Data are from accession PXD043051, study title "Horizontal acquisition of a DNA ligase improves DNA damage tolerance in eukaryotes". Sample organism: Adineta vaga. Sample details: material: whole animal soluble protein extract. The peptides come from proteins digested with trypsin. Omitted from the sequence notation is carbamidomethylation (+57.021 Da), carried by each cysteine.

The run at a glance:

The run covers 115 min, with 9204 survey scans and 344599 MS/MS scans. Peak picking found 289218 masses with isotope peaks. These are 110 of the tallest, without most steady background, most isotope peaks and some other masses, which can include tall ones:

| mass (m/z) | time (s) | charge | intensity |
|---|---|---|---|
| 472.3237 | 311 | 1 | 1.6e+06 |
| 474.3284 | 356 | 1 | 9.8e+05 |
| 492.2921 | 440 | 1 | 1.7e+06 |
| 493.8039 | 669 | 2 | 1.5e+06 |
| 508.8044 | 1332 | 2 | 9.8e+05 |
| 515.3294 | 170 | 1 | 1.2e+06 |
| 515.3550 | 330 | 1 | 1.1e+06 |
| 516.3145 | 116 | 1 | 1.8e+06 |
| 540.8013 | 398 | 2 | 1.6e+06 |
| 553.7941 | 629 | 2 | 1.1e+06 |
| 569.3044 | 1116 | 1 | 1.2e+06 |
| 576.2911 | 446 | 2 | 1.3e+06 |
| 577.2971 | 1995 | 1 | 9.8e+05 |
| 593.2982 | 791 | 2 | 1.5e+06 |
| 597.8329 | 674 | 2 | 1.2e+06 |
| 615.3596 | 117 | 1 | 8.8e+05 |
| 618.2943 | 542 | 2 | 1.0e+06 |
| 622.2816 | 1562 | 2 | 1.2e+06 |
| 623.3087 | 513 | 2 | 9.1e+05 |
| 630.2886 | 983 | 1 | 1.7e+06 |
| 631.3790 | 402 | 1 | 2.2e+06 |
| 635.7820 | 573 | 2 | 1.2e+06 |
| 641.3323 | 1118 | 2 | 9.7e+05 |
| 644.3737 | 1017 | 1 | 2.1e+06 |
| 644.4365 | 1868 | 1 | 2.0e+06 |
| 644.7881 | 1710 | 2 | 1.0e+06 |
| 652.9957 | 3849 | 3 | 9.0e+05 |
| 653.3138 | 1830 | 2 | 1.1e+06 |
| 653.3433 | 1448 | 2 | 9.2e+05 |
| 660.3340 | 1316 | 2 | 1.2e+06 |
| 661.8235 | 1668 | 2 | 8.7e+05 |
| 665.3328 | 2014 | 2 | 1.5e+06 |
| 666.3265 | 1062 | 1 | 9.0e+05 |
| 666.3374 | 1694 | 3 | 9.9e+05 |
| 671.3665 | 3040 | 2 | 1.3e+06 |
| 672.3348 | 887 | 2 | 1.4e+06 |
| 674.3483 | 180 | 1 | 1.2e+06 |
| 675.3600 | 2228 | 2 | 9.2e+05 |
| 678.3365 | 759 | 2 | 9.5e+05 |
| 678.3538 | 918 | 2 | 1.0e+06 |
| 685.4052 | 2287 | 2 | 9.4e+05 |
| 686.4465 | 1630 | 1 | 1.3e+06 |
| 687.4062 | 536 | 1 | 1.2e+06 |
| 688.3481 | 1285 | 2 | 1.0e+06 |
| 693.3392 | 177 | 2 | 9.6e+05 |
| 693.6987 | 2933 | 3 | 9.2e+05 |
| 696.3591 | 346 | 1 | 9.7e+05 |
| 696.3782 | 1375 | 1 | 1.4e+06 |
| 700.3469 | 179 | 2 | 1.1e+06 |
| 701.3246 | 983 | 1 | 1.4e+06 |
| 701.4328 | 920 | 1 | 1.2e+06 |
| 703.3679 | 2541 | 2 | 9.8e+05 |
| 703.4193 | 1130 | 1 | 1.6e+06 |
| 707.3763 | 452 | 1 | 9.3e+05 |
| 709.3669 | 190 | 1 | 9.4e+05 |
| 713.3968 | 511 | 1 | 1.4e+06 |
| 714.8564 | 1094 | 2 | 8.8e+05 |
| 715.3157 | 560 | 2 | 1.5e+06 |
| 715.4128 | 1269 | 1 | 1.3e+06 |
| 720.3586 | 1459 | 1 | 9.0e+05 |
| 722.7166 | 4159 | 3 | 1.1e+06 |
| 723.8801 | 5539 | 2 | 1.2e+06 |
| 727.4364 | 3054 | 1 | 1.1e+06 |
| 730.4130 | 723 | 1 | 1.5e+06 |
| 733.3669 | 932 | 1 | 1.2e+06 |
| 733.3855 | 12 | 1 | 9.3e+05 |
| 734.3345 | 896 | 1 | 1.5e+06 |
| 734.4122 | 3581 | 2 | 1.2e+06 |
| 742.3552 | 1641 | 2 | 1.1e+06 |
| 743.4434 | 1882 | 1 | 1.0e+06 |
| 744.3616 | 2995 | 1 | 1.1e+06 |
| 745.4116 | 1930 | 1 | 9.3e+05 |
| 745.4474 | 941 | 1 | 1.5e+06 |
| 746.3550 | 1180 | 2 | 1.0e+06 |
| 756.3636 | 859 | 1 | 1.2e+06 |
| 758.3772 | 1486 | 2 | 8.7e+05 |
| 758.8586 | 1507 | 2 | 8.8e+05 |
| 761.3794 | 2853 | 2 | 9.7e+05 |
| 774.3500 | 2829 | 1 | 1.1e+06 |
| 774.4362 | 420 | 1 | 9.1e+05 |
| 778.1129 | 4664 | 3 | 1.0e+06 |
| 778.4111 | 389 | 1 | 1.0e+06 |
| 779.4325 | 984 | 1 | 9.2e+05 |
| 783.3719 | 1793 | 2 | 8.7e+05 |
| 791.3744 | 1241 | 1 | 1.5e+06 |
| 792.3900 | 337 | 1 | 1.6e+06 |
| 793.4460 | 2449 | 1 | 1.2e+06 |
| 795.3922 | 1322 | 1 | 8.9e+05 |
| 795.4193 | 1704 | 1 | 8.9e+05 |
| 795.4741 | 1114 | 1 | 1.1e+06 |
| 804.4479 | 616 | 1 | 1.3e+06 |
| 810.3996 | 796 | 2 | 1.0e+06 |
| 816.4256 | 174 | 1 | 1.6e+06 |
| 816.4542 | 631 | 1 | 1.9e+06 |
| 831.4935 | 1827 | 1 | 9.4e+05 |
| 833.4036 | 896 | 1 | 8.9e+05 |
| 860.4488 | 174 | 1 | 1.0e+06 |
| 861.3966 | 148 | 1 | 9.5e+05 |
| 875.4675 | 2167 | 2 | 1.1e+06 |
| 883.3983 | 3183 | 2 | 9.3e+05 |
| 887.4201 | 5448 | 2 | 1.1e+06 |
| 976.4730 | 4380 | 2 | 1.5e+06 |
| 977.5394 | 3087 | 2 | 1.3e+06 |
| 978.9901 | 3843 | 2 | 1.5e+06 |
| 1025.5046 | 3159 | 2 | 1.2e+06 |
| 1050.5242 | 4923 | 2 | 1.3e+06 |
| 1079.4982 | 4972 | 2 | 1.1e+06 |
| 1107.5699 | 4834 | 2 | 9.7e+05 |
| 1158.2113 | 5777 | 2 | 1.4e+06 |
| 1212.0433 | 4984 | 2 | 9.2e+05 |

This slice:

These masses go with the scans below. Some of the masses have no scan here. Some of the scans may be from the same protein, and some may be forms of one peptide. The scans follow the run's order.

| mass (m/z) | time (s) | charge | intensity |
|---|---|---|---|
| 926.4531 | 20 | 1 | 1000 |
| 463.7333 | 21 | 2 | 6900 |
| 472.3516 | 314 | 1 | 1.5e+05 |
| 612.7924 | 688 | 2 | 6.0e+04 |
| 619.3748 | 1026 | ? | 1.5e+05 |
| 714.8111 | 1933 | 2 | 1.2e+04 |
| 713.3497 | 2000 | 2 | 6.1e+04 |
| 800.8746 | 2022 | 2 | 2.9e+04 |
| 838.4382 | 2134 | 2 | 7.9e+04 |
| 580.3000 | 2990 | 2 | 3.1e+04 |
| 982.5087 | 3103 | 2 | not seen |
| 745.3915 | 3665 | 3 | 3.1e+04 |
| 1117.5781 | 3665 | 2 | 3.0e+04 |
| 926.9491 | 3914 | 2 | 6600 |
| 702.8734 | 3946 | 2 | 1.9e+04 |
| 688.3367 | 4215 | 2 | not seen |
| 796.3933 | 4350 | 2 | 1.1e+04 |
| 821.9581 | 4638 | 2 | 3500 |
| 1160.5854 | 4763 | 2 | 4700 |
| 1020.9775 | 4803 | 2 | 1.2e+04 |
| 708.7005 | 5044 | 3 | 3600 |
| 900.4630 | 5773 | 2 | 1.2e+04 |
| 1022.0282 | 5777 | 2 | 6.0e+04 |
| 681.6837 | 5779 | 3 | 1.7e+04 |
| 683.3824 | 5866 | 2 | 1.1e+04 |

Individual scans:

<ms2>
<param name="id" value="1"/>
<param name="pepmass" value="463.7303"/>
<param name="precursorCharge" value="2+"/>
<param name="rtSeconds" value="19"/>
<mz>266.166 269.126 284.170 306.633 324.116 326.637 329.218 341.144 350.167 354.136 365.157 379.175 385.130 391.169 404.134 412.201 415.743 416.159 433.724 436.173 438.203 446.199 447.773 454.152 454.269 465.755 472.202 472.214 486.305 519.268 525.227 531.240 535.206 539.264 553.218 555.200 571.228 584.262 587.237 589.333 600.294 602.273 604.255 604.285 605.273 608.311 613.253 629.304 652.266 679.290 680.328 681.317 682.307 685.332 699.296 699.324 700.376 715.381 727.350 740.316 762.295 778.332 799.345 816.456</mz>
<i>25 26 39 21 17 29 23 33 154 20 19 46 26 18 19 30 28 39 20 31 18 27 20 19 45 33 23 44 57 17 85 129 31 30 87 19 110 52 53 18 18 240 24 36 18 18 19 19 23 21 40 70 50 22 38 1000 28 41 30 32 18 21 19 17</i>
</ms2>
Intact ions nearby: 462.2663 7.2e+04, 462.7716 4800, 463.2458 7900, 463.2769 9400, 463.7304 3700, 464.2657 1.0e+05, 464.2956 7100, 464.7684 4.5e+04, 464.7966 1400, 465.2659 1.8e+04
Suggested sequence: NIPASCHK
How sure: 0.98
Close rivals: none
Source protein: Major facilitator superfamily (MFS) profile domain-containing protein (XAT740_LOCUS19786, A0A814R3P2, Adineta ricciae)
Peak annotations:
- y2 +HK, 284.170
- y4 +SC, 531.240
- y5 +A, 602.273
- y6 +P, 699.324
- y6++, 350.167
- y5-H2O, 584.262
- y6-H2O, 681.317
- y6-NH3, 682.307
- internal SCH, 385.130
- internal PASC, 416.159
- internal PASCH, 553.218

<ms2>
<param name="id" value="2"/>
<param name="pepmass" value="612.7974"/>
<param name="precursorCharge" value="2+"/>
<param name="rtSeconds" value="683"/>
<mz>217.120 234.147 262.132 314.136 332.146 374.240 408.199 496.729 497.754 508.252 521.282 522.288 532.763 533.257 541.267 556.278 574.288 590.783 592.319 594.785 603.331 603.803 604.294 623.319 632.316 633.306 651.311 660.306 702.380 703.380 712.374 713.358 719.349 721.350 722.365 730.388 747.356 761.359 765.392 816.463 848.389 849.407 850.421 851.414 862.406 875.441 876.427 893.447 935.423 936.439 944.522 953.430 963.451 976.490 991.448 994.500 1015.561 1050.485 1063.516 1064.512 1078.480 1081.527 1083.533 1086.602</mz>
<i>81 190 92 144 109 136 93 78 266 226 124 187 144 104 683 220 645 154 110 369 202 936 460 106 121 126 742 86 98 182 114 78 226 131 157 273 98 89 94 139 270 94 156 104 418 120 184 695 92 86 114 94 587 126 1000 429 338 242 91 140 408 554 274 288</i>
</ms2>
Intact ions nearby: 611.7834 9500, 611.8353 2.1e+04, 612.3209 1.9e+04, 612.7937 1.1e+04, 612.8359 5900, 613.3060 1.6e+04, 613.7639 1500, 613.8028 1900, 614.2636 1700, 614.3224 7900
Suggested sequence: (ac)-TSTYRPNESK
How sure: 0.99
Close rivals: none
Source protein: c-Myc-binding protein (EDS130_LOCUS23635, A0A814TJ70, Adineta ricciae)
Peak annotations:
- y2 +SK, 234.147
- y5 +PNE, 574.288
- y6 +R, 730.388
- y7 +Y, 893.447
- y8 +T, 994.500
- y8++, 497.754
- y9 +S, 1081.527
- y9++, 541.267
- b3 +(ac)-TST, 332.146
- b5 +YR, 651.311
- b7 +PN, 862.406
- b8 +E, 991.448
- b9 +S, 1078.480
- y2-NH3, 217.120
- y5-H2O, 556.278
- y6-H2O, 712.374
- y6-NH3, 713.358
- y7-H2O, 875.441
- y7-NH3, 876.427
- y8-H2O, 976.490
- y9-H2O, 1063.516
- y9-NH3, 1064.512
- y9-NH3++, 532.763
- b3-H2O, 314.136
- b5-H2O, 633.306
- a5, 623.319
- a8, 963.451
- a9, 1050.485
- internal STYR, 508.252

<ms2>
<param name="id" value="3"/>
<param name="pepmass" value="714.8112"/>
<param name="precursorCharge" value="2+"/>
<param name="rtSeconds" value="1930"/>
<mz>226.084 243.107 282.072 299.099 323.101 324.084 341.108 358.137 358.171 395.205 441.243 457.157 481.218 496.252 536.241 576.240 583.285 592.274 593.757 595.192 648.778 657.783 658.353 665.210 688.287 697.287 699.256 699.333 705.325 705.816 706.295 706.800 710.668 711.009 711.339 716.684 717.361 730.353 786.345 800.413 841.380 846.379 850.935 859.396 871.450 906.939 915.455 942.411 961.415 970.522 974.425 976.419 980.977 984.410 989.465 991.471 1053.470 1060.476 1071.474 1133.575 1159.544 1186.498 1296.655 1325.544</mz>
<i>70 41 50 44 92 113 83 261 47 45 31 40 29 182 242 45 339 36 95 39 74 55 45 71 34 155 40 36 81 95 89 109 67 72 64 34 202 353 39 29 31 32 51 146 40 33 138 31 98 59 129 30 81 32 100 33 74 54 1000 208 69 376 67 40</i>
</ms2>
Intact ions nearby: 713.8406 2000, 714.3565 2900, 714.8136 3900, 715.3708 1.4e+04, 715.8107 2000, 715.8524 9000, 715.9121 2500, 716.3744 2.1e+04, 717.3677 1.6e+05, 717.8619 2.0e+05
Suggested sequence: NQDPDEFSTYGR
How sure: 0.99
Close rivals: none
Source protein: RRM domain-containing protein (EDS130_LOCUS25451, A0A814B6S8, Adineta ricciae)
Peak annotations:
- y3 +YGR, 395.205
- y4 +T, 496.252
- y5 +S, 583.285
- y6 +F, 730.353
- y7 +E, 859.396
- y8 +D, 974.425
- y9 +P, 1071.474
- y9++, 536.241
- y10 +D, 1186.498
- y10++, 593.757
- y11++ +Q, 657.783
- b2 +NQ, 243.107
- b3 +D, 358.137
- b6 +PDE, 699.256
- y7-H2O, 841.380
- y9-H2O, 1053.470
- y11-H2O++, 648.778
- b2-NH3, 226.084
- b3-NH3, 341.108
- precursor-NH3++, 706.295
- internal DPDE, 457.157
- precursor-NH3++ 13C, 706.800

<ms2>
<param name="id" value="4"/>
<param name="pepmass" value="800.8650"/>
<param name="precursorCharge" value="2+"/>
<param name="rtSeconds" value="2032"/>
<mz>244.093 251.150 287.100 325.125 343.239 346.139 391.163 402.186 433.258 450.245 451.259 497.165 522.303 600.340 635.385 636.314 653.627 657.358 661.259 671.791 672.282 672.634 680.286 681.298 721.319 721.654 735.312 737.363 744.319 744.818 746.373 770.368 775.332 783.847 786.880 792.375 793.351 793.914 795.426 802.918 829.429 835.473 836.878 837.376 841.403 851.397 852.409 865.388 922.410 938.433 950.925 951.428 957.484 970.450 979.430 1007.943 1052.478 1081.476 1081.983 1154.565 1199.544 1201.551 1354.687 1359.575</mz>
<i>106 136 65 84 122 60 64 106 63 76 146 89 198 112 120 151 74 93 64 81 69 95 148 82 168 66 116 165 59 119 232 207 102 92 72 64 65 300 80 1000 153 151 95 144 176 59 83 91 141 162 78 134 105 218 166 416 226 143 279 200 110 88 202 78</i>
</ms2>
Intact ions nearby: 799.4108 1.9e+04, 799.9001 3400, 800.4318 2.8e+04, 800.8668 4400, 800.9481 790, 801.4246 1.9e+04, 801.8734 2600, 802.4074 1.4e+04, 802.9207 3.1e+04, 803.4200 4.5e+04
Suggested sequence: IQCFNSNTGEFQR
How sure: 0.99
Close rivals: none
Source protein: ZZ-type domain-containing protein (KXQ929_LOCUS7894, A0A818RMM1, Adineta steineri)
Peak annotations:
- y3 +FQR, 450.245
- y5 +GE, 636.314
- y6 +T, 737.363
- y7 +N, 851.397
- y8 +S, 938.433
- y9 +N, 1052.478
- y10 +F, 1199.544
- y11 +C, 1359.575
- y11++, 680.286
- y12++ +Q, 744.319
- b3 +IQC, 402.186
- y12-H2O++, 735.312

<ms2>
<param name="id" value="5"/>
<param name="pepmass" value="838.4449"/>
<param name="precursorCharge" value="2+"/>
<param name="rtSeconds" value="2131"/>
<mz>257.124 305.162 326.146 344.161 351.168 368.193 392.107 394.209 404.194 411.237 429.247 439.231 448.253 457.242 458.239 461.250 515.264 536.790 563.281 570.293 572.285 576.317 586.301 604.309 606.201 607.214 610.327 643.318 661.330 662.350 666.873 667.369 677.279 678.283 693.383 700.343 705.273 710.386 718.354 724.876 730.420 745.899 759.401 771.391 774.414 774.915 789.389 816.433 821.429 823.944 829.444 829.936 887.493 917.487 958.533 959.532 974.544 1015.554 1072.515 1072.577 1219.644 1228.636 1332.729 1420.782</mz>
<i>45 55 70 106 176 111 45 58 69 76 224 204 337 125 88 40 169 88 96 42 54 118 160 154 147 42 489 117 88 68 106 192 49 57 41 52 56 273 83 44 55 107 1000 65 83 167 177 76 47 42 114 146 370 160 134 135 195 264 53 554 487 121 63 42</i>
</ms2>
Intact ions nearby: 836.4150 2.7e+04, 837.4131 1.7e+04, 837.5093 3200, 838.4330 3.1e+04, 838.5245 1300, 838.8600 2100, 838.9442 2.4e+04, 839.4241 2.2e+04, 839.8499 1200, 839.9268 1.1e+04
Suggested sequence: GAGASIFGGAKPVDTTAR
How sure: 0.99
Close rivals: none
Source protein: RRM domain-containing protein (EDS130_LOCUS25451, A0A814B6S8, Adineta ricciae)
Peak annotations:
- y4, 448.253
- y5 +D, 563.281
- y6 +V, 662.350
- y7 +P, 759.401
- y8 +K, 887.493
- y9 +A, 958.533
- y10 +G, 1015.554
- y11 +G, 1072.577
- y11++, 536.790
- y12 +F, 1219.644
- y12++, 610.327
- y13 +I, 1332.729
- y13++, 666.873
- y14++ +S, 710.386
- y15++ +A, 745.899
- y16++ +G, 774.414
- b4, 257.124
- b5 +S, 344.161
- b6 +I, 457.242
- b7 +F, 604.309
- b8 +G, 661.330
- b9 +G, 718.354
- b10 +A, 789.389
- b11 +K, 917.487
- b14 +PVD, 1228.636
- b5-H2O, 326.146
- b6-H2O, 439.231
- b7-H2O, 586.301
- b8-H2O, 643.318
- b9-H2O, 700.343
- a6, 429.247
- a7, 576.317
- precursor-H2O++, 829.444
- precursor-NH3++, 829.936
- y9 13C, 959.532

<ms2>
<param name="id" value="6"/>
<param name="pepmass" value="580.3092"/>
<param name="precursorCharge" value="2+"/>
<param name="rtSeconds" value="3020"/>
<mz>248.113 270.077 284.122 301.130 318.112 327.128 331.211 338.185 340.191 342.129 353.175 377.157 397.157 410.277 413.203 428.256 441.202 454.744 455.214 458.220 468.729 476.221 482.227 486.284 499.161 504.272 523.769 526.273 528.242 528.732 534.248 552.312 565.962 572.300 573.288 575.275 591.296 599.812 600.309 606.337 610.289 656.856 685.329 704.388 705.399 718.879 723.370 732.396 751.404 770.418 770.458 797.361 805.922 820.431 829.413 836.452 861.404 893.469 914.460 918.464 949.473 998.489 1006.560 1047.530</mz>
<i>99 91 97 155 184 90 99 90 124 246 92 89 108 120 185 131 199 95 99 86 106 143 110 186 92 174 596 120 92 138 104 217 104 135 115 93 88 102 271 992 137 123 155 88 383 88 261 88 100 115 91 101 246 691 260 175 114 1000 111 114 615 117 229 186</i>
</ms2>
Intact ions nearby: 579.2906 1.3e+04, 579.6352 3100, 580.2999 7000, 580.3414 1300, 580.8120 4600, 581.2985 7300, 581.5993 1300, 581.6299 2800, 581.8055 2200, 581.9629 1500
Suggested sequence: LPEDVGFAVGR
How sure: 0.99
Close rivals: none
Source protein: ZZ-type domain-containing protein (KXQ929_LOCUS7894, A0A818RMM1, Adineta steineri)
Peak annotations:
- y3 +VGR, 331.211
- y6 +GFA, 606.337
- y7 +V, 705.399
- y8 +D, 820.431
- y9 +E, 949.473
- y10++ +P, 523.769
- b3 +LPE, 340.191
- b4 +D, 455.214
- b8, 829.413
- internal PED, 342.129
- internal PEDV, 441.202

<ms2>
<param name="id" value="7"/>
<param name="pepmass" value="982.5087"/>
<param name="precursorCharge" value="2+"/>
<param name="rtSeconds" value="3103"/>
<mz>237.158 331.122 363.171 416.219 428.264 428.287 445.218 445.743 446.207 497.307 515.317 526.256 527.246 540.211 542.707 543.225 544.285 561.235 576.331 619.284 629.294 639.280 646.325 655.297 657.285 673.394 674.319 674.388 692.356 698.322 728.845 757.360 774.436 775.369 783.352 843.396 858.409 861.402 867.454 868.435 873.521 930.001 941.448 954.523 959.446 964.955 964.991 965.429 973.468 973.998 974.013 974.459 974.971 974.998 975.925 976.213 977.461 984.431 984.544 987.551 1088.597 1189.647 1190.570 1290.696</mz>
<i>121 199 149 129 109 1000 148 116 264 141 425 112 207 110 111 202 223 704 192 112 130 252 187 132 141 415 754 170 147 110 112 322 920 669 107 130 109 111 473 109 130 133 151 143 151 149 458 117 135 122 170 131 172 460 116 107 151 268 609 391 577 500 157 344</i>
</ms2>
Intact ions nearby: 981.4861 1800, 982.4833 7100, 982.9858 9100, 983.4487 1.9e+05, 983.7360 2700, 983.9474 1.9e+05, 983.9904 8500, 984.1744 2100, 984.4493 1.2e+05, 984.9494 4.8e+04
Suggested sequence: MVNNELATTNVTSASPALK via the M+3 peak
How sure: 0.75
Close rivals: MVNN(deam)ELATTNVTSASPALK via the M+2 peak (0.10)
A deamidated peptide is hard to tell from a heavier isotope of the unmodified one.
Source protein: Uncharacterized protein (EDS130_LOCUS8129, A0A813XBP4, Adineta ricciae)
Peak annotations under the best match:
- y4, 428.287
- y5 +S, 515.317
- y7 +SA, 673.394
- y8 +T, 774.436
- y10 +NV, 987.551
- y11 +T, 1088.597
- y12 +T, 1189.647
- b9, 974.459
- y5-H2O, 497.307

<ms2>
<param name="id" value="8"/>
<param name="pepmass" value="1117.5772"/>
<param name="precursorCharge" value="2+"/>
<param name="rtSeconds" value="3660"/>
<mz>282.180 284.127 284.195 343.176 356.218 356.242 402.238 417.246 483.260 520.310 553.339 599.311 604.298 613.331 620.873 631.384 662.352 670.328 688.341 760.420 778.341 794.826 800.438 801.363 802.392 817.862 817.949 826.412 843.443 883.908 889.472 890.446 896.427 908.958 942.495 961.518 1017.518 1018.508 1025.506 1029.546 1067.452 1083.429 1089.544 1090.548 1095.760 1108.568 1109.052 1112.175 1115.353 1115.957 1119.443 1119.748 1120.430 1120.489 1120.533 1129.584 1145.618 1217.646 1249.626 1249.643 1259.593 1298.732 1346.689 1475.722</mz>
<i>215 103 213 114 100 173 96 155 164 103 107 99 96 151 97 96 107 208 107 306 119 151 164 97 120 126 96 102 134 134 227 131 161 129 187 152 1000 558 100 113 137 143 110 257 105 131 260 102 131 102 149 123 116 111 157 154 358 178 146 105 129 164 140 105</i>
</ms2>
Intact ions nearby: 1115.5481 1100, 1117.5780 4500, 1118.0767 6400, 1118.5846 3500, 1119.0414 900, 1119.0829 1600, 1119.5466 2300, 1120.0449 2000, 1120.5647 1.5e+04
Suggested sequence: ALVALYEEAEKPNNAAEFVR
How sure: 0.90
Close rivals: none
Source protein: c-Myc-binding protein (EDS130_LOCUS23635, A0A814TJ70, Adineta ricciae)
Peak annotations:
- y9, 1017.518
- y10 +K, 1145.618
- y14++, 802.392
- y15++ +Y, 883.908
- y18++ +VAL, 1025.506
- b3 +ALV, 284.195
- b6 +ALY, 631.384
- b7 +E, 760.420
- b8 +E, 889.472
- b10 +AE, 1089.544
- b11 +K, 1217.646
- y5-NH3, 604.298
- b9-H2O, 942.495
- precursor-H2O++, 1108.568
- precursor-NH3++, 1109.052

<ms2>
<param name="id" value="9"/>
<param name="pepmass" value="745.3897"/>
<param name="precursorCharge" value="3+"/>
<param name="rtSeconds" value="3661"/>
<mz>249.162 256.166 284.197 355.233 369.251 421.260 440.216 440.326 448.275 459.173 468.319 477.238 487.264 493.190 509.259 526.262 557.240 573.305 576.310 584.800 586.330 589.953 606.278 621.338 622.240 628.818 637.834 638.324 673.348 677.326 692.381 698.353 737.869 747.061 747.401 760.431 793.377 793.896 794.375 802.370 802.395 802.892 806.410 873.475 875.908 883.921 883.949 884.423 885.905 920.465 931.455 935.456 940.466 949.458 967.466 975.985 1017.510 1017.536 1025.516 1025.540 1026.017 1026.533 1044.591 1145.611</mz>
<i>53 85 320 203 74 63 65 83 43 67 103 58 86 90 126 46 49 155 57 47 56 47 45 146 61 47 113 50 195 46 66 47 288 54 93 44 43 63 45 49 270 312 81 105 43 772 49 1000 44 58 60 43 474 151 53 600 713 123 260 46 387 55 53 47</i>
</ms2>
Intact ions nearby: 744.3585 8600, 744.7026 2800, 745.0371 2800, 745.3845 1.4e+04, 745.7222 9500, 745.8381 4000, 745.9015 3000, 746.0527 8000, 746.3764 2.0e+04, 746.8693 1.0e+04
Same neutral mass as scan 8, in a different charge state and at about the same time. Recurring here: that scan's b3, b7, y9, y10, y14++, y15++ and y18++.
Suggested sequence: ALVALYEEAEKPNNAAEFVR
How sure: 0.99
Close rivals: none
Source protein: c-Myc-binding protein (EDS130_LOCUS23635, A0A814TJ70, Adineta ricciae)
Peak annotations:
- y3 +FVR, 421.260
- y5 +AE, 621.338
- y6 +A, 692.381
- y7 +N, 806.410
- y8 +N, 920.465
- y9 +P, 1017.510
- y9++, 509.259
- y10 +K, 1145.611
- y10++, 573.305
- y11++ +E, 637.834
- y12++ +A, 673.348
- y13++ +E, 737.869
- y14++ +E, 802.395
- y15++ +Y, 883.921
- y16++ +L, 940.466
- y17++ +A, 975.985
- y18++ +V, 1025.516
- b3 +ALV, 284.197
- b4 +A, 355.233
- b5 +L, 468.319
- b7 +YE, 760.431
- y11-H2O++, 628.818
- y14-H2O++, 793.377
- y16-H2O++, 931.455
- y17-NH3++, 967.466
- a5, 440.326
- internal EEAE, 459.173
- internal ALYE, 477.238
- internal YEEA, 493.190
- y14++ 13C, 802.892
- y15++ 13C, 884.423
- y18++ 13C, 1026.017

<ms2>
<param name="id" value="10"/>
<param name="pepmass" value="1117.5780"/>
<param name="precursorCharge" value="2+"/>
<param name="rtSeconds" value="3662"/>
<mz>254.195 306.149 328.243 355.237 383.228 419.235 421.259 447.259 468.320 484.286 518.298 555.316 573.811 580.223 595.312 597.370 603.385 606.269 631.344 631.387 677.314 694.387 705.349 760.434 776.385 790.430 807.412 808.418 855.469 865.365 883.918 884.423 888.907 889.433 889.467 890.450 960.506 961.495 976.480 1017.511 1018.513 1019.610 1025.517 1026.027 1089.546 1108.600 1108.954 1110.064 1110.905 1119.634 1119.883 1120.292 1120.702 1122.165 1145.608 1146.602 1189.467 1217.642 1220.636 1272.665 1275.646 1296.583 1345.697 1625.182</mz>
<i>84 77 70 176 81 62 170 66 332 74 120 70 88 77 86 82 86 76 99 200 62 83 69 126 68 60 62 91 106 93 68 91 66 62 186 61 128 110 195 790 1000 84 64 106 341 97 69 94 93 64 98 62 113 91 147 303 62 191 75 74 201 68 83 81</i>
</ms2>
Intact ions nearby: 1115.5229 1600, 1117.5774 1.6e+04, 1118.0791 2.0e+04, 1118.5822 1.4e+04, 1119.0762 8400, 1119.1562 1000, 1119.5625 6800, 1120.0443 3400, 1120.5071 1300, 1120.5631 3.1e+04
Same precursor as scan 8 and at about the same time. The peaks in common include that scan's b7, b8, b10, b11, y9, y10, y15++ and y18++.
Suggested sequence: ALVALYEEAEKPNNAAEFVR
How sure: 0.99
Close rivals: none
Source protein: c-Myc-binding protein (EDS130_LOCUS23635, A0A814TJ70, Adineta ricciae)
Peak annotations:
- y3 +FVR, 421.259
- y9, 1017.511
- y10 +K, 1145.608
- y12 +AE, 1345.697
- y15++ +YEE, 883.918
- y18++ +VAL, 1025.517
- b4, 355.237
- b5 +L, 468.320
- b6 +Y, 631.387
- b7 +E, 760.434
- b8 +E, 889.467
- b9 +A, 960.506
- b10 +E, 1089.546
- b11 +K, 1217.642
- b15++, 807.412
- a6, 603.385
- internal VALY, 447.259
- y15++ 13C, 884.423
- y9 13C, 1018.513
- y18++ 13C, 1026.027

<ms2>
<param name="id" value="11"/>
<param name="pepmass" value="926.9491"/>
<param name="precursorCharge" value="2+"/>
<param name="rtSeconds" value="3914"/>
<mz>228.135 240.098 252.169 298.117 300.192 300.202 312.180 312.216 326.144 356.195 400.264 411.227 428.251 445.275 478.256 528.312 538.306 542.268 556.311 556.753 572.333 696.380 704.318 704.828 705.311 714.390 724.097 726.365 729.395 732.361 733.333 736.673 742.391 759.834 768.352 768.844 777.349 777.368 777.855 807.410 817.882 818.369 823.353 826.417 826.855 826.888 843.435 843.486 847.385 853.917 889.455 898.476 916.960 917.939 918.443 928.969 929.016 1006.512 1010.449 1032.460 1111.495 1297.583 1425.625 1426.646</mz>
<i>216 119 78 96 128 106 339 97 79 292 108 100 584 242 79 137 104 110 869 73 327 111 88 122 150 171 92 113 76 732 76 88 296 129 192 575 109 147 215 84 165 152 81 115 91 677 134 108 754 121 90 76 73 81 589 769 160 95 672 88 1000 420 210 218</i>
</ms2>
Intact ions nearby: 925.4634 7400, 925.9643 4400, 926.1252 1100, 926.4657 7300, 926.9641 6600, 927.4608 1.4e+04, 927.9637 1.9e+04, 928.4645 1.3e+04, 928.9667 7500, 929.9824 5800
Suggested sequence: SIVQQWTYDCFIHR
How sure: 0.99
Close rivals: none
Source protein: a variant or close relative of Uncharacterized protein (EDS130_LOCUS8129, A0A813XBP4, Adineta ricciae)
Peak annotations:
- y2 +HR, 312.180
- y4 +FI, 572.333
- y5 +C, 732.361
- y6 +D, 847.385
- y7 +Y, 1010.449
- y8 +T, 1111.495
- y9 +W, 1297.583
- y10 +Q, 1425.625
- y11++ +Q, 777.349
- y12++ +V, 826.888
- b3 +SIV, 300.192
- b4 +Q, 428.251
- b5 +Q, 556.311
- b6 +W, 742.391
- b7 +T, 843.435
- b8 +Y, 1006.512
- y10-H2O++, 704.318
- y11-H2O++, 768.352
- y11-NH3++, 768.844
- y12-H2O++, 817.882
- y12-NH3++, 818.369
- b4-NH3, 411.227
- b5-H2O, 538.306
- b7-NH3, 826.417
- a5, 528.312
- a6, 714.390
- precursor-H2O++, 917.939
- precursor-NH3++, 918.443
- internal VQ, 228.135
- internal VQQ, 356.195

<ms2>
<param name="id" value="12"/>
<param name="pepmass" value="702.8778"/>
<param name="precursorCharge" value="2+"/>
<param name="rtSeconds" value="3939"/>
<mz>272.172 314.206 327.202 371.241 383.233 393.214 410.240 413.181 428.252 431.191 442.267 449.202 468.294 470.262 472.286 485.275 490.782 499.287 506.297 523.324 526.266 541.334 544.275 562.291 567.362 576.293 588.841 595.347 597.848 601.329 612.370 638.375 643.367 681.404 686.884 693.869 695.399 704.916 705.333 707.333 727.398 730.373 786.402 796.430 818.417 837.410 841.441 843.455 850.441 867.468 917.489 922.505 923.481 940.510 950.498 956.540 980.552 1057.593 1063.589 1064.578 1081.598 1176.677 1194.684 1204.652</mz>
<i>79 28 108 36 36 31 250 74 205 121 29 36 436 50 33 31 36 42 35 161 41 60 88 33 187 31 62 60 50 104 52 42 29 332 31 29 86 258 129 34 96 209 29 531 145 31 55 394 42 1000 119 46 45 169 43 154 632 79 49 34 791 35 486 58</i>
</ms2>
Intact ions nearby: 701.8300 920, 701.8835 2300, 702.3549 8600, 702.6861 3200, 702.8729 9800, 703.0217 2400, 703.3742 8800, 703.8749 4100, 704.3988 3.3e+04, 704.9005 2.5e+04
Suggested sequence: SISSLVIEQICR
How sure: 0.75
Close rivals: none
Source protein: Uncharacterized protein (EDS130_LOCUS8129, A0A813XBP4, Adineta ricciae), if the peptide is right
Peak annotations:
- y4, 576.293
- y5 +E, 705.333
- y6 +I, 818.417
- y7 +V, 917.489
- y10 +SSL, 1204.652
- b5-H2O, 470.262
- b9-NH3, 940.510
- precursor-H2O++, 693.869

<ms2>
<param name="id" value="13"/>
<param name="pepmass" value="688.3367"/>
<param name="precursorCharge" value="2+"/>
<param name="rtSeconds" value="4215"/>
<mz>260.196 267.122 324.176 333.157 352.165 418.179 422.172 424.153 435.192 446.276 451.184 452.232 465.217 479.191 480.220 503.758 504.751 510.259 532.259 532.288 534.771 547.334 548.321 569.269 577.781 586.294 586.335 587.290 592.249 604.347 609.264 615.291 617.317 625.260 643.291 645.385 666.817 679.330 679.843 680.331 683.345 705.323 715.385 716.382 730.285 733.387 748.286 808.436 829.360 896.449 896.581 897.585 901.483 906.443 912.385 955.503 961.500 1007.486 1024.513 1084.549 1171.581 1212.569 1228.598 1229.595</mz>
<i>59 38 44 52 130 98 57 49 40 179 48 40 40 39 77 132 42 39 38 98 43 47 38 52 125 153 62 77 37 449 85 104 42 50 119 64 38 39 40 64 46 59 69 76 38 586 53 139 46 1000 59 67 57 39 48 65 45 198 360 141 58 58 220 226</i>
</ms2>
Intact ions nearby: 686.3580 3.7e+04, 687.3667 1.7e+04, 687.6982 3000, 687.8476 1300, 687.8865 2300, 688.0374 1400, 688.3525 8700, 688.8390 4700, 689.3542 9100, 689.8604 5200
Suggested sequence: FGFQYEGTWLK
How sure: 0.99
Close rivals: none
Source protein: N-acetyltransferase domain-containing protein (EDS130_LOCUS1777, A0A813S977, Adineta ricciae)
Peak annotations:
- y2 +LK, 260.196
- y3 +W, 446.276
- y4 +T, 547.334
- y5 +G, 604.347
- y6 +E, 733.387
- y7 +Y, 896.449
- y8 +Q, 1024.513
- y9 +F, 1171.581
- y9++, 586.294
- y10 +G, 1228.598
- b3 +FGF, 352.165
- b4 +Q, 480.220
- b5 +Y, 643.291
- b7 +EG, 829.360
- y5-H2O, 586.335
- y6-H2O, 715.385
- y8-NH3, 1007.486
- y8-H2O++, 503.758
- y9-NH3++, 577.781
- b8-H2O, 912.385
- a3, 324.176
- a4, 452.232
- a5, 615.291
- precursor-H2O++, 679.330
- internal GFQ, 333.157
- internal YEGT, 451.184
- y10 13C, 1229.595

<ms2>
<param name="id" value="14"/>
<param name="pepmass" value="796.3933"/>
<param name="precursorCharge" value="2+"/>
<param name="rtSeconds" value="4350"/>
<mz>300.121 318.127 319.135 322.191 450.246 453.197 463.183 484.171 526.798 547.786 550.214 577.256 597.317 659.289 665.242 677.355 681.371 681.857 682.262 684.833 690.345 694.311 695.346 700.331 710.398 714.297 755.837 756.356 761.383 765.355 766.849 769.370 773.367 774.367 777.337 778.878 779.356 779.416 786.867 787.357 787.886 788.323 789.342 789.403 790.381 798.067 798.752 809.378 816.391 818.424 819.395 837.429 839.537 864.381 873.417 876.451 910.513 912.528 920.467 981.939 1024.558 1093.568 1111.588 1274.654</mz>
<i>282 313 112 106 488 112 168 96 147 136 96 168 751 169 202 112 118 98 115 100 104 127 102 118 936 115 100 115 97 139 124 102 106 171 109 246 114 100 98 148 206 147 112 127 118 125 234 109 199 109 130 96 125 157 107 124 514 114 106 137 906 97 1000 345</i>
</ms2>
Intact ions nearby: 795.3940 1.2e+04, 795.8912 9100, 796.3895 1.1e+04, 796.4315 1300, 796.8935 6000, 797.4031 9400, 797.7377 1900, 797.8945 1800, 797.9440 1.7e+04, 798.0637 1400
Suggested sequence: SNDYSNLSLFQFR via the M+1 peak
How sure: 0.85
Close rivals: none
Source protein: Uncharacterized protein (EDS130_LOCUS8129, A0A813XBP4, Adineta ricciae)
Peak annotations:
- y2 +FR, 322.191
- y3 +Q, 450.246
- y4 +F, 597.317
- y5 +L, 710.398
- y7 +LS, 910.513
- y8 +N, 1024.558
- y9 +S, 1111.588
- y10 +Y, 1274.654
- y11++ +D, 695.346
- y6-H2O, 779.416
- y9-H2O, 1093.568
- y9-NH3++, 547.786
- precursor-H2O++, 786.867

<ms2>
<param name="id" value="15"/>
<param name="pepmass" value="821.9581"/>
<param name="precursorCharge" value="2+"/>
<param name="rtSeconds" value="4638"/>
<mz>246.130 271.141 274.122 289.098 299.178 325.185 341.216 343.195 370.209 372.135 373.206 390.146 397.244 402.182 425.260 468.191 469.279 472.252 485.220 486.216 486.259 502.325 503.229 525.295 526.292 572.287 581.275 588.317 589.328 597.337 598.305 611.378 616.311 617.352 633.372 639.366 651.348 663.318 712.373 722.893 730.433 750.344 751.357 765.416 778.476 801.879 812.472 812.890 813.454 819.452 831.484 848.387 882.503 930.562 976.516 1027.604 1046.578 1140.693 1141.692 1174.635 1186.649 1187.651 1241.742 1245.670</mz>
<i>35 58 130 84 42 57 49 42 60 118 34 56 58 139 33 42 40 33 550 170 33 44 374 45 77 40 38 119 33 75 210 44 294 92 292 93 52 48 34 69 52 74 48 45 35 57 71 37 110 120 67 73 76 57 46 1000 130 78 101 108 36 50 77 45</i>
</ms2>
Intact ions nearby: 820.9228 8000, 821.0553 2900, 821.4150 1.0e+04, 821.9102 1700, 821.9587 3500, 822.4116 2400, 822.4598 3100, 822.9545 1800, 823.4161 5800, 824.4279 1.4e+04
Suggested sequence: VVAGAAQGGLWPTIFR
How sure: 0.90
Close rivals: none
Source protein: Major facilitator superfamily (MFS) profile domain-containing protein (XAT740_LOCUS19786, A0A814R3P2, Adineta ricciae)
Peak annotations:
- y5, 633.372
- y6 +W, 819.452
- y9 +GGL, 1046.578
- y10 +Q, 1174.635
- y11 +A, 1245.670
- y14++ +AGA, 722.893
- b6, 469.279
- b7 +Q, 597.337
- precursor-NH3++, 813.454

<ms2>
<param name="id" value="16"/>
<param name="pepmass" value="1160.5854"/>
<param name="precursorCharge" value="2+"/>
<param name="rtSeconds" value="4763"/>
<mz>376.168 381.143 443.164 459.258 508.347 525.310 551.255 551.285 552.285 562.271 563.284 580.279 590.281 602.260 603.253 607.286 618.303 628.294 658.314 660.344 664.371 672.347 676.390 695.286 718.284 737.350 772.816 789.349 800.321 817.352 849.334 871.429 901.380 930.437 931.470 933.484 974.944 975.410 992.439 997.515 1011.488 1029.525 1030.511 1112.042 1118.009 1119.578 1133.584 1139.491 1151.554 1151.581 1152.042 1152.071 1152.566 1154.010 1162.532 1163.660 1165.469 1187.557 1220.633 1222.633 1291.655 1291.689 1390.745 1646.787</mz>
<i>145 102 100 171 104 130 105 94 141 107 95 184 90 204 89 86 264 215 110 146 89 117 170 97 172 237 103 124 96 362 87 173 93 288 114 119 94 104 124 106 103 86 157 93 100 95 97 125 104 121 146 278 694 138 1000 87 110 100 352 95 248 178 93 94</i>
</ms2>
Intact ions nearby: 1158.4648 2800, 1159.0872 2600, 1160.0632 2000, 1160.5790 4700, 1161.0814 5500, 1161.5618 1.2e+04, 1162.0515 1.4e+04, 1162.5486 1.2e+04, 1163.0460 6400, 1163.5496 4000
Suggested sequence: VLDNCNTIVASSLEQTTWLR
How sure: 0.90
Close rivals: none
Source protein: Uncharacterized protein (EDS130_LOCUS8129, A0A813XBP4, Adineta ricciae)
Peak annotations:
- y5, 676.390
- y7 +EQ, 933.484
- y9 +SL, 1133.584
- y10 +S, 1220.633
- y11 +A, 1291.655
- y12 +V, 1390.745
- b5, 602.260
- b7 +NT, 817.352
- b8 +I, 930.437
- b11 +VAS, 1187.557
- y8-NH3, 1029.525
- y16-NH3++, 931.470
- b7-NH3, 800.321
- b9-H2O, 1011.488
- precursor-H2O++, 1151.581
- precursor-NH3++, 1152.071
- precursor-NH3++ 13C, 1152.566

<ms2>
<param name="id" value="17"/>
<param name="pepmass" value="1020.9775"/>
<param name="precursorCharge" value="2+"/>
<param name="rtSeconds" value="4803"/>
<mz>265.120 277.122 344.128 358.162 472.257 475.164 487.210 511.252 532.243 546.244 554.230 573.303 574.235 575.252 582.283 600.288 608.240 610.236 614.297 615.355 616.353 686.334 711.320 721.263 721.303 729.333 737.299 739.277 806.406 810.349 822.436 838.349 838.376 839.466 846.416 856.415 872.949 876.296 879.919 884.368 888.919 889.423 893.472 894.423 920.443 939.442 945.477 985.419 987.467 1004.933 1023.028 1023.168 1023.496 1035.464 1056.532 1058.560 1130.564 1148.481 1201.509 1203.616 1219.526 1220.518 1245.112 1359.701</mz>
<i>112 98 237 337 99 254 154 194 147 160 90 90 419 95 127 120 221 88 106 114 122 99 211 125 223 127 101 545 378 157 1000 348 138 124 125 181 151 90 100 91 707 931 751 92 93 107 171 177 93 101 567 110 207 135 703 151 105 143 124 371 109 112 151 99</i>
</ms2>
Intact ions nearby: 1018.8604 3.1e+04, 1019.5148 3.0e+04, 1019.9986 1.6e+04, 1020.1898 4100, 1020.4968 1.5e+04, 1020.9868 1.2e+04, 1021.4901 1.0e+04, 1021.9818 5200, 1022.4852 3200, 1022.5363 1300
Suggested sequence: YTPDMMVFYAPTINSYK
How sure: 0.99
Close rivals: none
Source protein: GS catalytic domain-containing protein (IZO911_LOCUS2546, A0A819CU42, Adineta steineri)
Peak annotations:
- y4, 511.252
- y7 +PTI, 822.436
- y8 +A, 893.472
- y9 +Y, 1056.532
- y10 +F, 1203.616
- y15++, 888.919
- y16++ +T, 939.442
- b2 +YT, 265.120
- b5 +PDM, 608.240
- b6 +M, 739.277
- b7 +V, 838.349
- b8 +F, 985.419
- b9 +Y, 1148.481
- b10 +A, 1219.526
- y15-H2O++, 879.919
- b6-H2O, 721.263
- b10-H2O, 1201.509
- a7, 810.349
- internal PDM, 344.128
- internal PDMMV, 574.235
- internal PDMMVF, 721.303
- y15++ 13C, 889.423

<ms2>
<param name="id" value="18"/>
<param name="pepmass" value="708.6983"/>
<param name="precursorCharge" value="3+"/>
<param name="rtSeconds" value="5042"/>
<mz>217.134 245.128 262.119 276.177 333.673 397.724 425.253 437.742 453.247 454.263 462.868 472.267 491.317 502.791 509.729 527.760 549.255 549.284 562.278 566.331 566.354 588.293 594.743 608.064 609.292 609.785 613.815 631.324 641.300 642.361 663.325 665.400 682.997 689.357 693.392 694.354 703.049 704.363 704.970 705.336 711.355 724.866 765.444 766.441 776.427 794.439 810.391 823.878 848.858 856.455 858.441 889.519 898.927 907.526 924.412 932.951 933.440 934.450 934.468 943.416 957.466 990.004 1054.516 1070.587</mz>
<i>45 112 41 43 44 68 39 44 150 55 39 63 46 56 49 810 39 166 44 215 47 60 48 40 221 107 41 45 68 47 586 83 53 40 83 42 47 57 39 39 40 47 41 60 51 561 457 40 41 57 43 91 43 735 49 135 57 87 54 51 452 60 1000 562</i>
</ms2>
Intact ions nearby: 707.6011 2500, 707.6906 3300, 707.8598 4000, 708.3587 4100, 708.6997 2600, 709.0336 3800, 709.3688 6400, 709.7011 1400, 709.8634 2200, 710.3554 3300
Suggested sequence: TITHIVELYPFFNCLTR
How sure: 0.90
Close rivals: none
Source protein: Uncharacterized protein (EDS130_LOCUS8129, A0A813XBP4, Adineta ricciae)
Peak annotations:
- y4, 549.284
- y5 +N, 663.325
- y6 +F, 810.391
- y7 +F, 957.466
- y8 +P, 1054.516
- y8++, 527.760
- y9++ +Y, 609.292
- b4, 453.247
- b5 +I, 566.331
- b6 +V, 665.400
- b7 +E, 794.439
- b7++, 397.724
- b8 +L, 907.526
- b8++, 454.263
- b9 +Y, 1070.587
- b7-H2O, 776.427
- b8-H2O, 889.519
- a4, 425.253
- a7, 766.441
- internal PF-CO, 217.134
- internal PF, 245.128
- internal FN, 262.119

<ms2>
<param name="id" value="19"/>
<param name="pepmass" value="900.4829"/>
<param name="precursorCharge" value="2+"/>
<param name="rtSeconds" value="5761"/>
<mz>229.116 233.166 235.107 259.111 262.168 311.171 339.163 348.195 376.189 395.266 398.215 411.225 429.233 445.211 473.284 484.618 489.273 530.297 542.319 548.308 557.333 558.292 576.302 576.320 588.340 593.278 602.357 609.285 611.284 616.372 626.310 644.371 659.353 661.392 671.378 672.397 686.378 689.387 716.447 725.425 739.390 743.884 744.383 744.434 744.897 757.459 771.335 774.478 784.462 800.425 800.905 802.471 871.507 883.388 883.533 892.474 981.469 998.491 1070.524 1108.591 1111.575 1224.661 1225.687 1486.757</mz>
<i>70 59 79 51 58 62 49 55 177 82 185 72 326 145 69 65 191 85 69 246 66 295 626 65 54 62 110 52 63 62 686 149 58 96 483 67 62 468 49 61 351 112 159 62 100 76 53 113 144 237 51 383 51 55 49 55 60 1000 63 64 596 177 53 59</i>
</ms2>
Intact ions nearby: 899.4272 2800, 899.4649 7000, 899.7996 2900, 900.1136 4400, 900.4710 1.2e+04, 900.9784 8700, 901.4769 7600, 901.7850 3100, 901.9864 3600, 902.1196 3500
Suggested sequence: SILDFLLVCLPMHNK
How sure: 0.99
Close rivals: none
Source protein: Uncharacterized protein (EDS130_LOCUS8129, A0A813XBP4, Adineta ricciae)
Peak annotations:
- y3 +HNK, 398.215
- y5 +PM, 626.310
- y6 +L, 739.390
- y8 +VC, 998.491
- y9 +L, 1111.575
- y10 +L, 1224.661
- y12 +DF, 1486.757
- y12++, 743.884
- y13++ +L, 800.425
- b4, 429.233
- b5 +F, 576.302
- b6 +L, 689.387
- b7 +L, 802.471
- y5-NH3, 609.285
- y8-NH3, 981.469
- b4-H2O, 411.225
- b5-H2O, 558.292
- b6-H2O, 671.378
- b7-H2O, 784.462
- b8-H2O, 883.533
- a5, 548.308
- a6, 661.392
- a7, 774.478
- internal LD, 229.116
- internal LDF, 376.189
- internal ILDF, 489.273
- y12++ 13C, 744.383

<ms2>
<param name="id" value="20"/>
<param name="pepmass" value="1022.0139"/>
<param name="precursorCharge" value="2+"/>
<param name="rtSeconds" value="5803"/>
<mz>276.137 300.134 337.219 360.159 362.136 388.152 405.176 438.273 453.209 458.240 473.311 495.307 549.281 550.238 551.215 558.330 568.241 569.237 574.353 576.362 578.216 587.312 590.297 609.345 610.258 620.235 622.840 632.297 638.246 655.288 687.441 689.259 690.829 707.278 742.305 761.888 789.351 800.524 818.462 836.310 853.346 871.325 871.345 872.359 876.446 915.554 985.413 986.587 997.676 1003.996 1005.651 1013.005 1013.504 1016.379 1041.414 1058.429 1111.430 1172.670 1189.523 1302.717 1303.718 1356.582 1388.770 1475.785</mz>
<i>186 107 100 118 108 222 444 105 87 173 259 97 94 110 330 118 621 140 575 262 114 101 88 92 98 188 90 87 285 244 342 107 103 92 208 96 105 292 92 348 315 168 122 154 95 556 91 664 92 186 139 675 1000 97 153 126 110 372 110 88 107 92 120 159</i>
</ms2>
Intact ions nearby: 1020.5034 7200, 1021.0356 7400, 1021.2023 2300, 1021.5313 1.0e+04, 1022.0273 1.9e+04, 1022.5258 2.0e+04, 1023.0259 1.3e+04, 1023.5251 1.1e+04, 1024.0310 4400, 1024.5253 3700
Suggested sequence: QFEYSSEWADLITNLVK
How sure: 0.99
Close rivals: none
Source protein: Uncharacterized protein (EDS130_LOCUS8129, A0A813XBP4, Adineta ricciae)
Peak annotations:
- y4, 473.311
- y5 +T, 574.353
- y6 +I, 687.441
- y7 +L, 800.524
- y8 +D, 915.554
- y9 +A, 986.587
- y10 +W, 1172.670
- y12 +SE, 1388.770
- y13 +S, 1475.785
- b2 +QF, 276.137
- b3 +E, 405.176
- b4 +Y, 568.241
- b6 +SS, 742.305
- b7 +E, 871.345
- b11, 1356.582
- b3-NH3, 388.152
- b4-H2O, 550.238
- b4-NH3, 551.215
- b5-NH3, 638.246
- b7-H2O, 853.346
- b9-NH3, 1111.430
- precursor-H2O++, 1013.005
- precursor-NH3++, 1013.504

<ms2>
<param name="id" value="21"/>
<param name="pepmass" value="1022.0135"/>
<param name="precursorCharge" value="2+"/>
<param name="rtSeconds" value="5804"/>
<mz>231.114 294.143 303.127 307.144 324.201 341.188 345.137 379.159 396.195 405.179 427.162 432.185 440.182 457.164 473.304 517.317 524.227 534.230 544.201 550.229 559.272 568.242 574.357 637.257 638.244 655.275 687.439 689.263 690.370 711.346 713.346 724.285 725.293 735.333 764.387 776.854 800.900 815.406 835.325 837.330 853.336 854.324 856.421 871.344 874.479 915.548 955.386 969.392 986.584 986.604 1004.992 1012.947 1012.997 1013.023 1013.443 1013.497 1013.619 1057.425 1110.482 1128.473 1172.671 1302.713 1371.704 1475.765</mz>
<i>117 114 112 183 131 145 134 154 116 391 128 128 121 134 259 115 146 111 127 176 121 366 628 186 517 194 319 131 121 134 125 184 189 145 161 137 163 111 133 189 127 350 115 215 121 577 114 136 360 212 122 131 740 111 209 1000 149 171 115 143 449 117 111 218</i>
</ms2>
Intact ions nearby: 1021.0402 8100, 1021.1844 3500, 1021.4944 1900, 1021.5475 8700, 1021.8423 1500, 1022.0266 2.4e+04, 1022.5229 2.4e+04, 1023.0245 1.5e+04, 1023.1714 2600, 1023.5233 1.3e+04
The same precursor as scan 20 and at about the same time. The peaks in common include scan 20's b7, y4, y5, y6, y8, y9, y10 and y13.
Suggested sequence: QFEYSSEWADLITNLVK
How sure: 0.99
Close rivals: none
Source protein: Uncharacterized protein (EDS130_LOCUS8129, A0A813XBP4, Adineta ricciae)
Peak annotations:
- y4, 473.304
- y5 +T, 574.357
- y6 +I, 687.439
- y8 +DL, 915.548
- y9 +A, 986.584
- y10 +W, 1172.671
- y13 +SSE, 1475.765
- b3 +QFE, 405.179
- b4 +Y, 568.242
- b5 +S, 655.275
- b7 +SE, 871.344
- b8 +W, 1057.425
- b9 +A, 1128.473
- y12-NH3, 1371.704
- b4-H2O, 550.229
- b5-H2O, 637.257
- b5-NH3, 638.244
- b6-H2O, 724.285
- b7-H2O, 853.336
- b7-NH3, 854.324
- precursor-H2O++, 1012.997
- precursor-NH3++, 1013.497
- internal FEY, 440.182

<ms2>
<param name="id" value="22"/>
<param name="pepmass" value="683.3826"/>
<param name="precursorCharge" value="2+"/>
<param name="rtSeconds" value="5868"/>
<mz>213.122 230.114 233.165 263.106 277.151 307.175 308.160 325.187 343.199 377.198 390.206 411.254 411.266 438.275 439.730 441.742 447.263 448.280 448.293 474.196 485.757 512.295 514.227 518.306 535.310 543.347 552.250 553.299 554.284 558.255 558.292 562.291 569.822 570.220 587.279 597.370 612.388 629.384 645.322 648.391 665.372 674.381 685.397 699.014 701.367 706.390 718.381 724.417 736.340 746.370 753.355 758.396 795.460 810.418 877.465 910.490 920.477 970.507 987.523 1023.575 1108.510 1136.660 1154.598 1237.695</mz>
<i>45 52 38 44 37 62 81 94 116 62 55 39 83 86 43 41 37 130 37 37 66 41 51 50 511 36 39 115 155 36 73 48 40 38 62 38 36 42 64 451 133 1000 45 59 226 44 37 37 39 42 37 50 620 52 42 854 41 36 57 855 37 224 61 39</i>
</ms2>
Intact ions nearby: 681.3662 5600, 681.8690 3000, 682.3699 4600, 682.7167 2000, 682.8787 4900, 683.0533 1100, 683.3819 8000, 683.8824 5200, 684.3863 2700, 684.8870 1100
Suggested sequence: QTILDFLSSLTK
How sure: 0.99
Close rivals: none
Source protein: Uncharacterized protein (EDS130_LOCUS8129, A0A813XBP4, Adineta ricciae)
Peak annotations:
- y4, 448.280
- y5 +S, 535.310
- y6 +L, 648.391
- y7 +F, 795.460
- y8 +D, 910.490
- y9 +L, 1023.575
- y9++, 512.295
- y10 +I, 1136.660
- y11 +T, 1237.695
- b2 +QT, 230.114
- b3 +I, 343.199
- b6 +LDF, 718.381
- b3-H2O, 325.187
- b4-H2O, 438.275
- b5-H2O, 553.299
- b5-NH3, 554.284
- b9-H2O, 987.523
- precursor-H2O++, 674.381
- internal DF, 263.106

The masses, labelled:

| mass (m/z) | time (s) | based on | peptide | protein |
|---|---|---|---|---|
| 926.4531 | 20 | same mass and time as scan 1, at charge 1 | NIPASCHK | Major facilitator superfamily (MFS) profile domain-containing protein (A0A814R3P2) |
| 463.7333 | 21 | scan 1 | NIPASCHK | Major facilitator superfamily (MFS) profile domain-containing protein (A0A814R3P2) |
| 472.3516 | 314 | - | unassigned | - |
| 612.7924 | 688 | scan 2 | (ac)-TSTYRPNESK | c-Myc-binding protein (A0A814TJ70) |
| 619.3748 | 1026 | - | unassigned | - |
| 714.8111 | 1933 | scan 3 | NQDPDEFSTYGR | RRM domain-containing protein (A0A814B6S8) |
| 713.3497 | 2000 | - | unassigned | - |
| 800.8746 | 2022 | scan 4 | IQCFNSNTGEFQR | ZZ-type domain-containing protein (A0A818RMM1) |
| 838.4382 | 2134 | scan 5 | GAGASIFGGAKPVDTTAR | RRM domain-containing protein (A0A814B6S8) |
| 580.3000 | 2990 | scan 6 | LPEDVGFAVGR | ZZ-type domain-containing protein (A0A818RMM1) |
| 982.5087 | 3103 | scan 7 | MVNNELATTNVTSASPALK via the M+3 peak (uncertain) | Uncharacterized protein (A0A813XBP4) |
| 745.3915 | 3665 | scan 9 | ALVALYEEAEKPNNAAEFVR | c-Myc-binding protein (A0A814TJ70) |
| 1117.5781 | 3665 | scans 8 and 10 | ALVALYEEAEKPNNAAEFVR | c-Myc-binding protein (A0A814TJ70) |
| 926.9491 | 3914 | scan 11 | SIVQQWTYDCFIHR | a variant or close relative of Uncharacterized protein (A0A813XBP4) |
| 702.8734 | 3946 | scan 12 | SISSLVIEQICR (uncertain) | Uncharacterized protein (A0A813XBP4), if the peptide is right |
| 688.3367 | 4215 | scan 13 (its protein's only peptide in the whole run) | FGFQYEGTWLK | N-acetyltransferase domain-containing protein (A0A813S977) (rests on one peptide) |
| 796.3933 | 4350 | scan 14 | SNDYSNLSLFQFR via the M+1 peak | Uncharacterized protein (A0A813XBP4) |
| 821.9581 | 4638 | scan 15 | VVAGAAQGGLWPTIFR | Major facilitator superfamily (MFS) profile domain-containing protein (A0A814R3P2) |
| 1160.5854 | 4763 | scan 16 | VLDNCNTIVASSLEQTTWLR | Uncharacterized protein (A0A813XBP4) |
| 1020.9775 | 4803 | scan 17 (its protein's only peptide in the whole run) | YTPDMMVFYAPTINSYK | GS catalytic domain-containing protein (A0A819CU42) (rests on one peptide) |
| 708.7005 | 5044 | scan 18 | TITHIVELYPFFNCLTR | Uncharacterized protein (A0A813XBP4) |
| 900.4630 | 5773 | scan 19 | SILDFLLVCLPMHNK | Uncharacterized protein (A0A813XBP4) |
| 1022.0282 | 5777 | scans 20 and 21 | QFEYSSEWADLITNLVK | Uncharacterized protein (A0A813XBP4) |
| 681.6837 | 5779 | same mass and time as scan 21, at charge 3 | QFEYSSEWADLITNLVK | Uncharacterized protein (A0A813XBP4) |
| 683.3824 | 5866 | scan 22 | QTILDFLSSLTK | Uncharacterized protein (A0A813XBP4) |

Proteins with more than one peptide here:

- Scans 1 and 15: 2 peptides of Major facilitator superfamily (MFS) profile domain-containing protein (XAT740_LOCUS19786, A0A814R3P2, Adineta ricciae). These scans cover residues 76-83 and 164-179 of its 530 residues.
- Scans 2, 8, 9 and 10: 2 peptides of c-Myc-binding protein (EDS130_LOCUS23635, A0A814TJ70, Adineta ricciae). These scans cover residues 2-11 and 31-50 of its 99 residues.
- Scans 3 and 5: 2 peptides of RRM domain-containing protein (EDS130_LOCUS25451, A0A814B6S8, Adineta ricciae). These scans cover residues 407-424 and 569-580 of its 666 residues.
- Scans 4 and 6: 2 peptides of ZZ-type domain-containing protein (KXQ929_LOCUS7894, A0A818RMM1, Adineta steineri). These scans cover residues 534-544 and 1081-1093 of its 1325 residues.
- Scans 7, 11, 14, 16, 18, 19, 20, 21 and 22: 8 peptides of Uncharacterized protein (EDS130_LOCUS8129, A0A813XBP4, Adineta ricciae) or of its close relatives. Scan 12 may belong here too.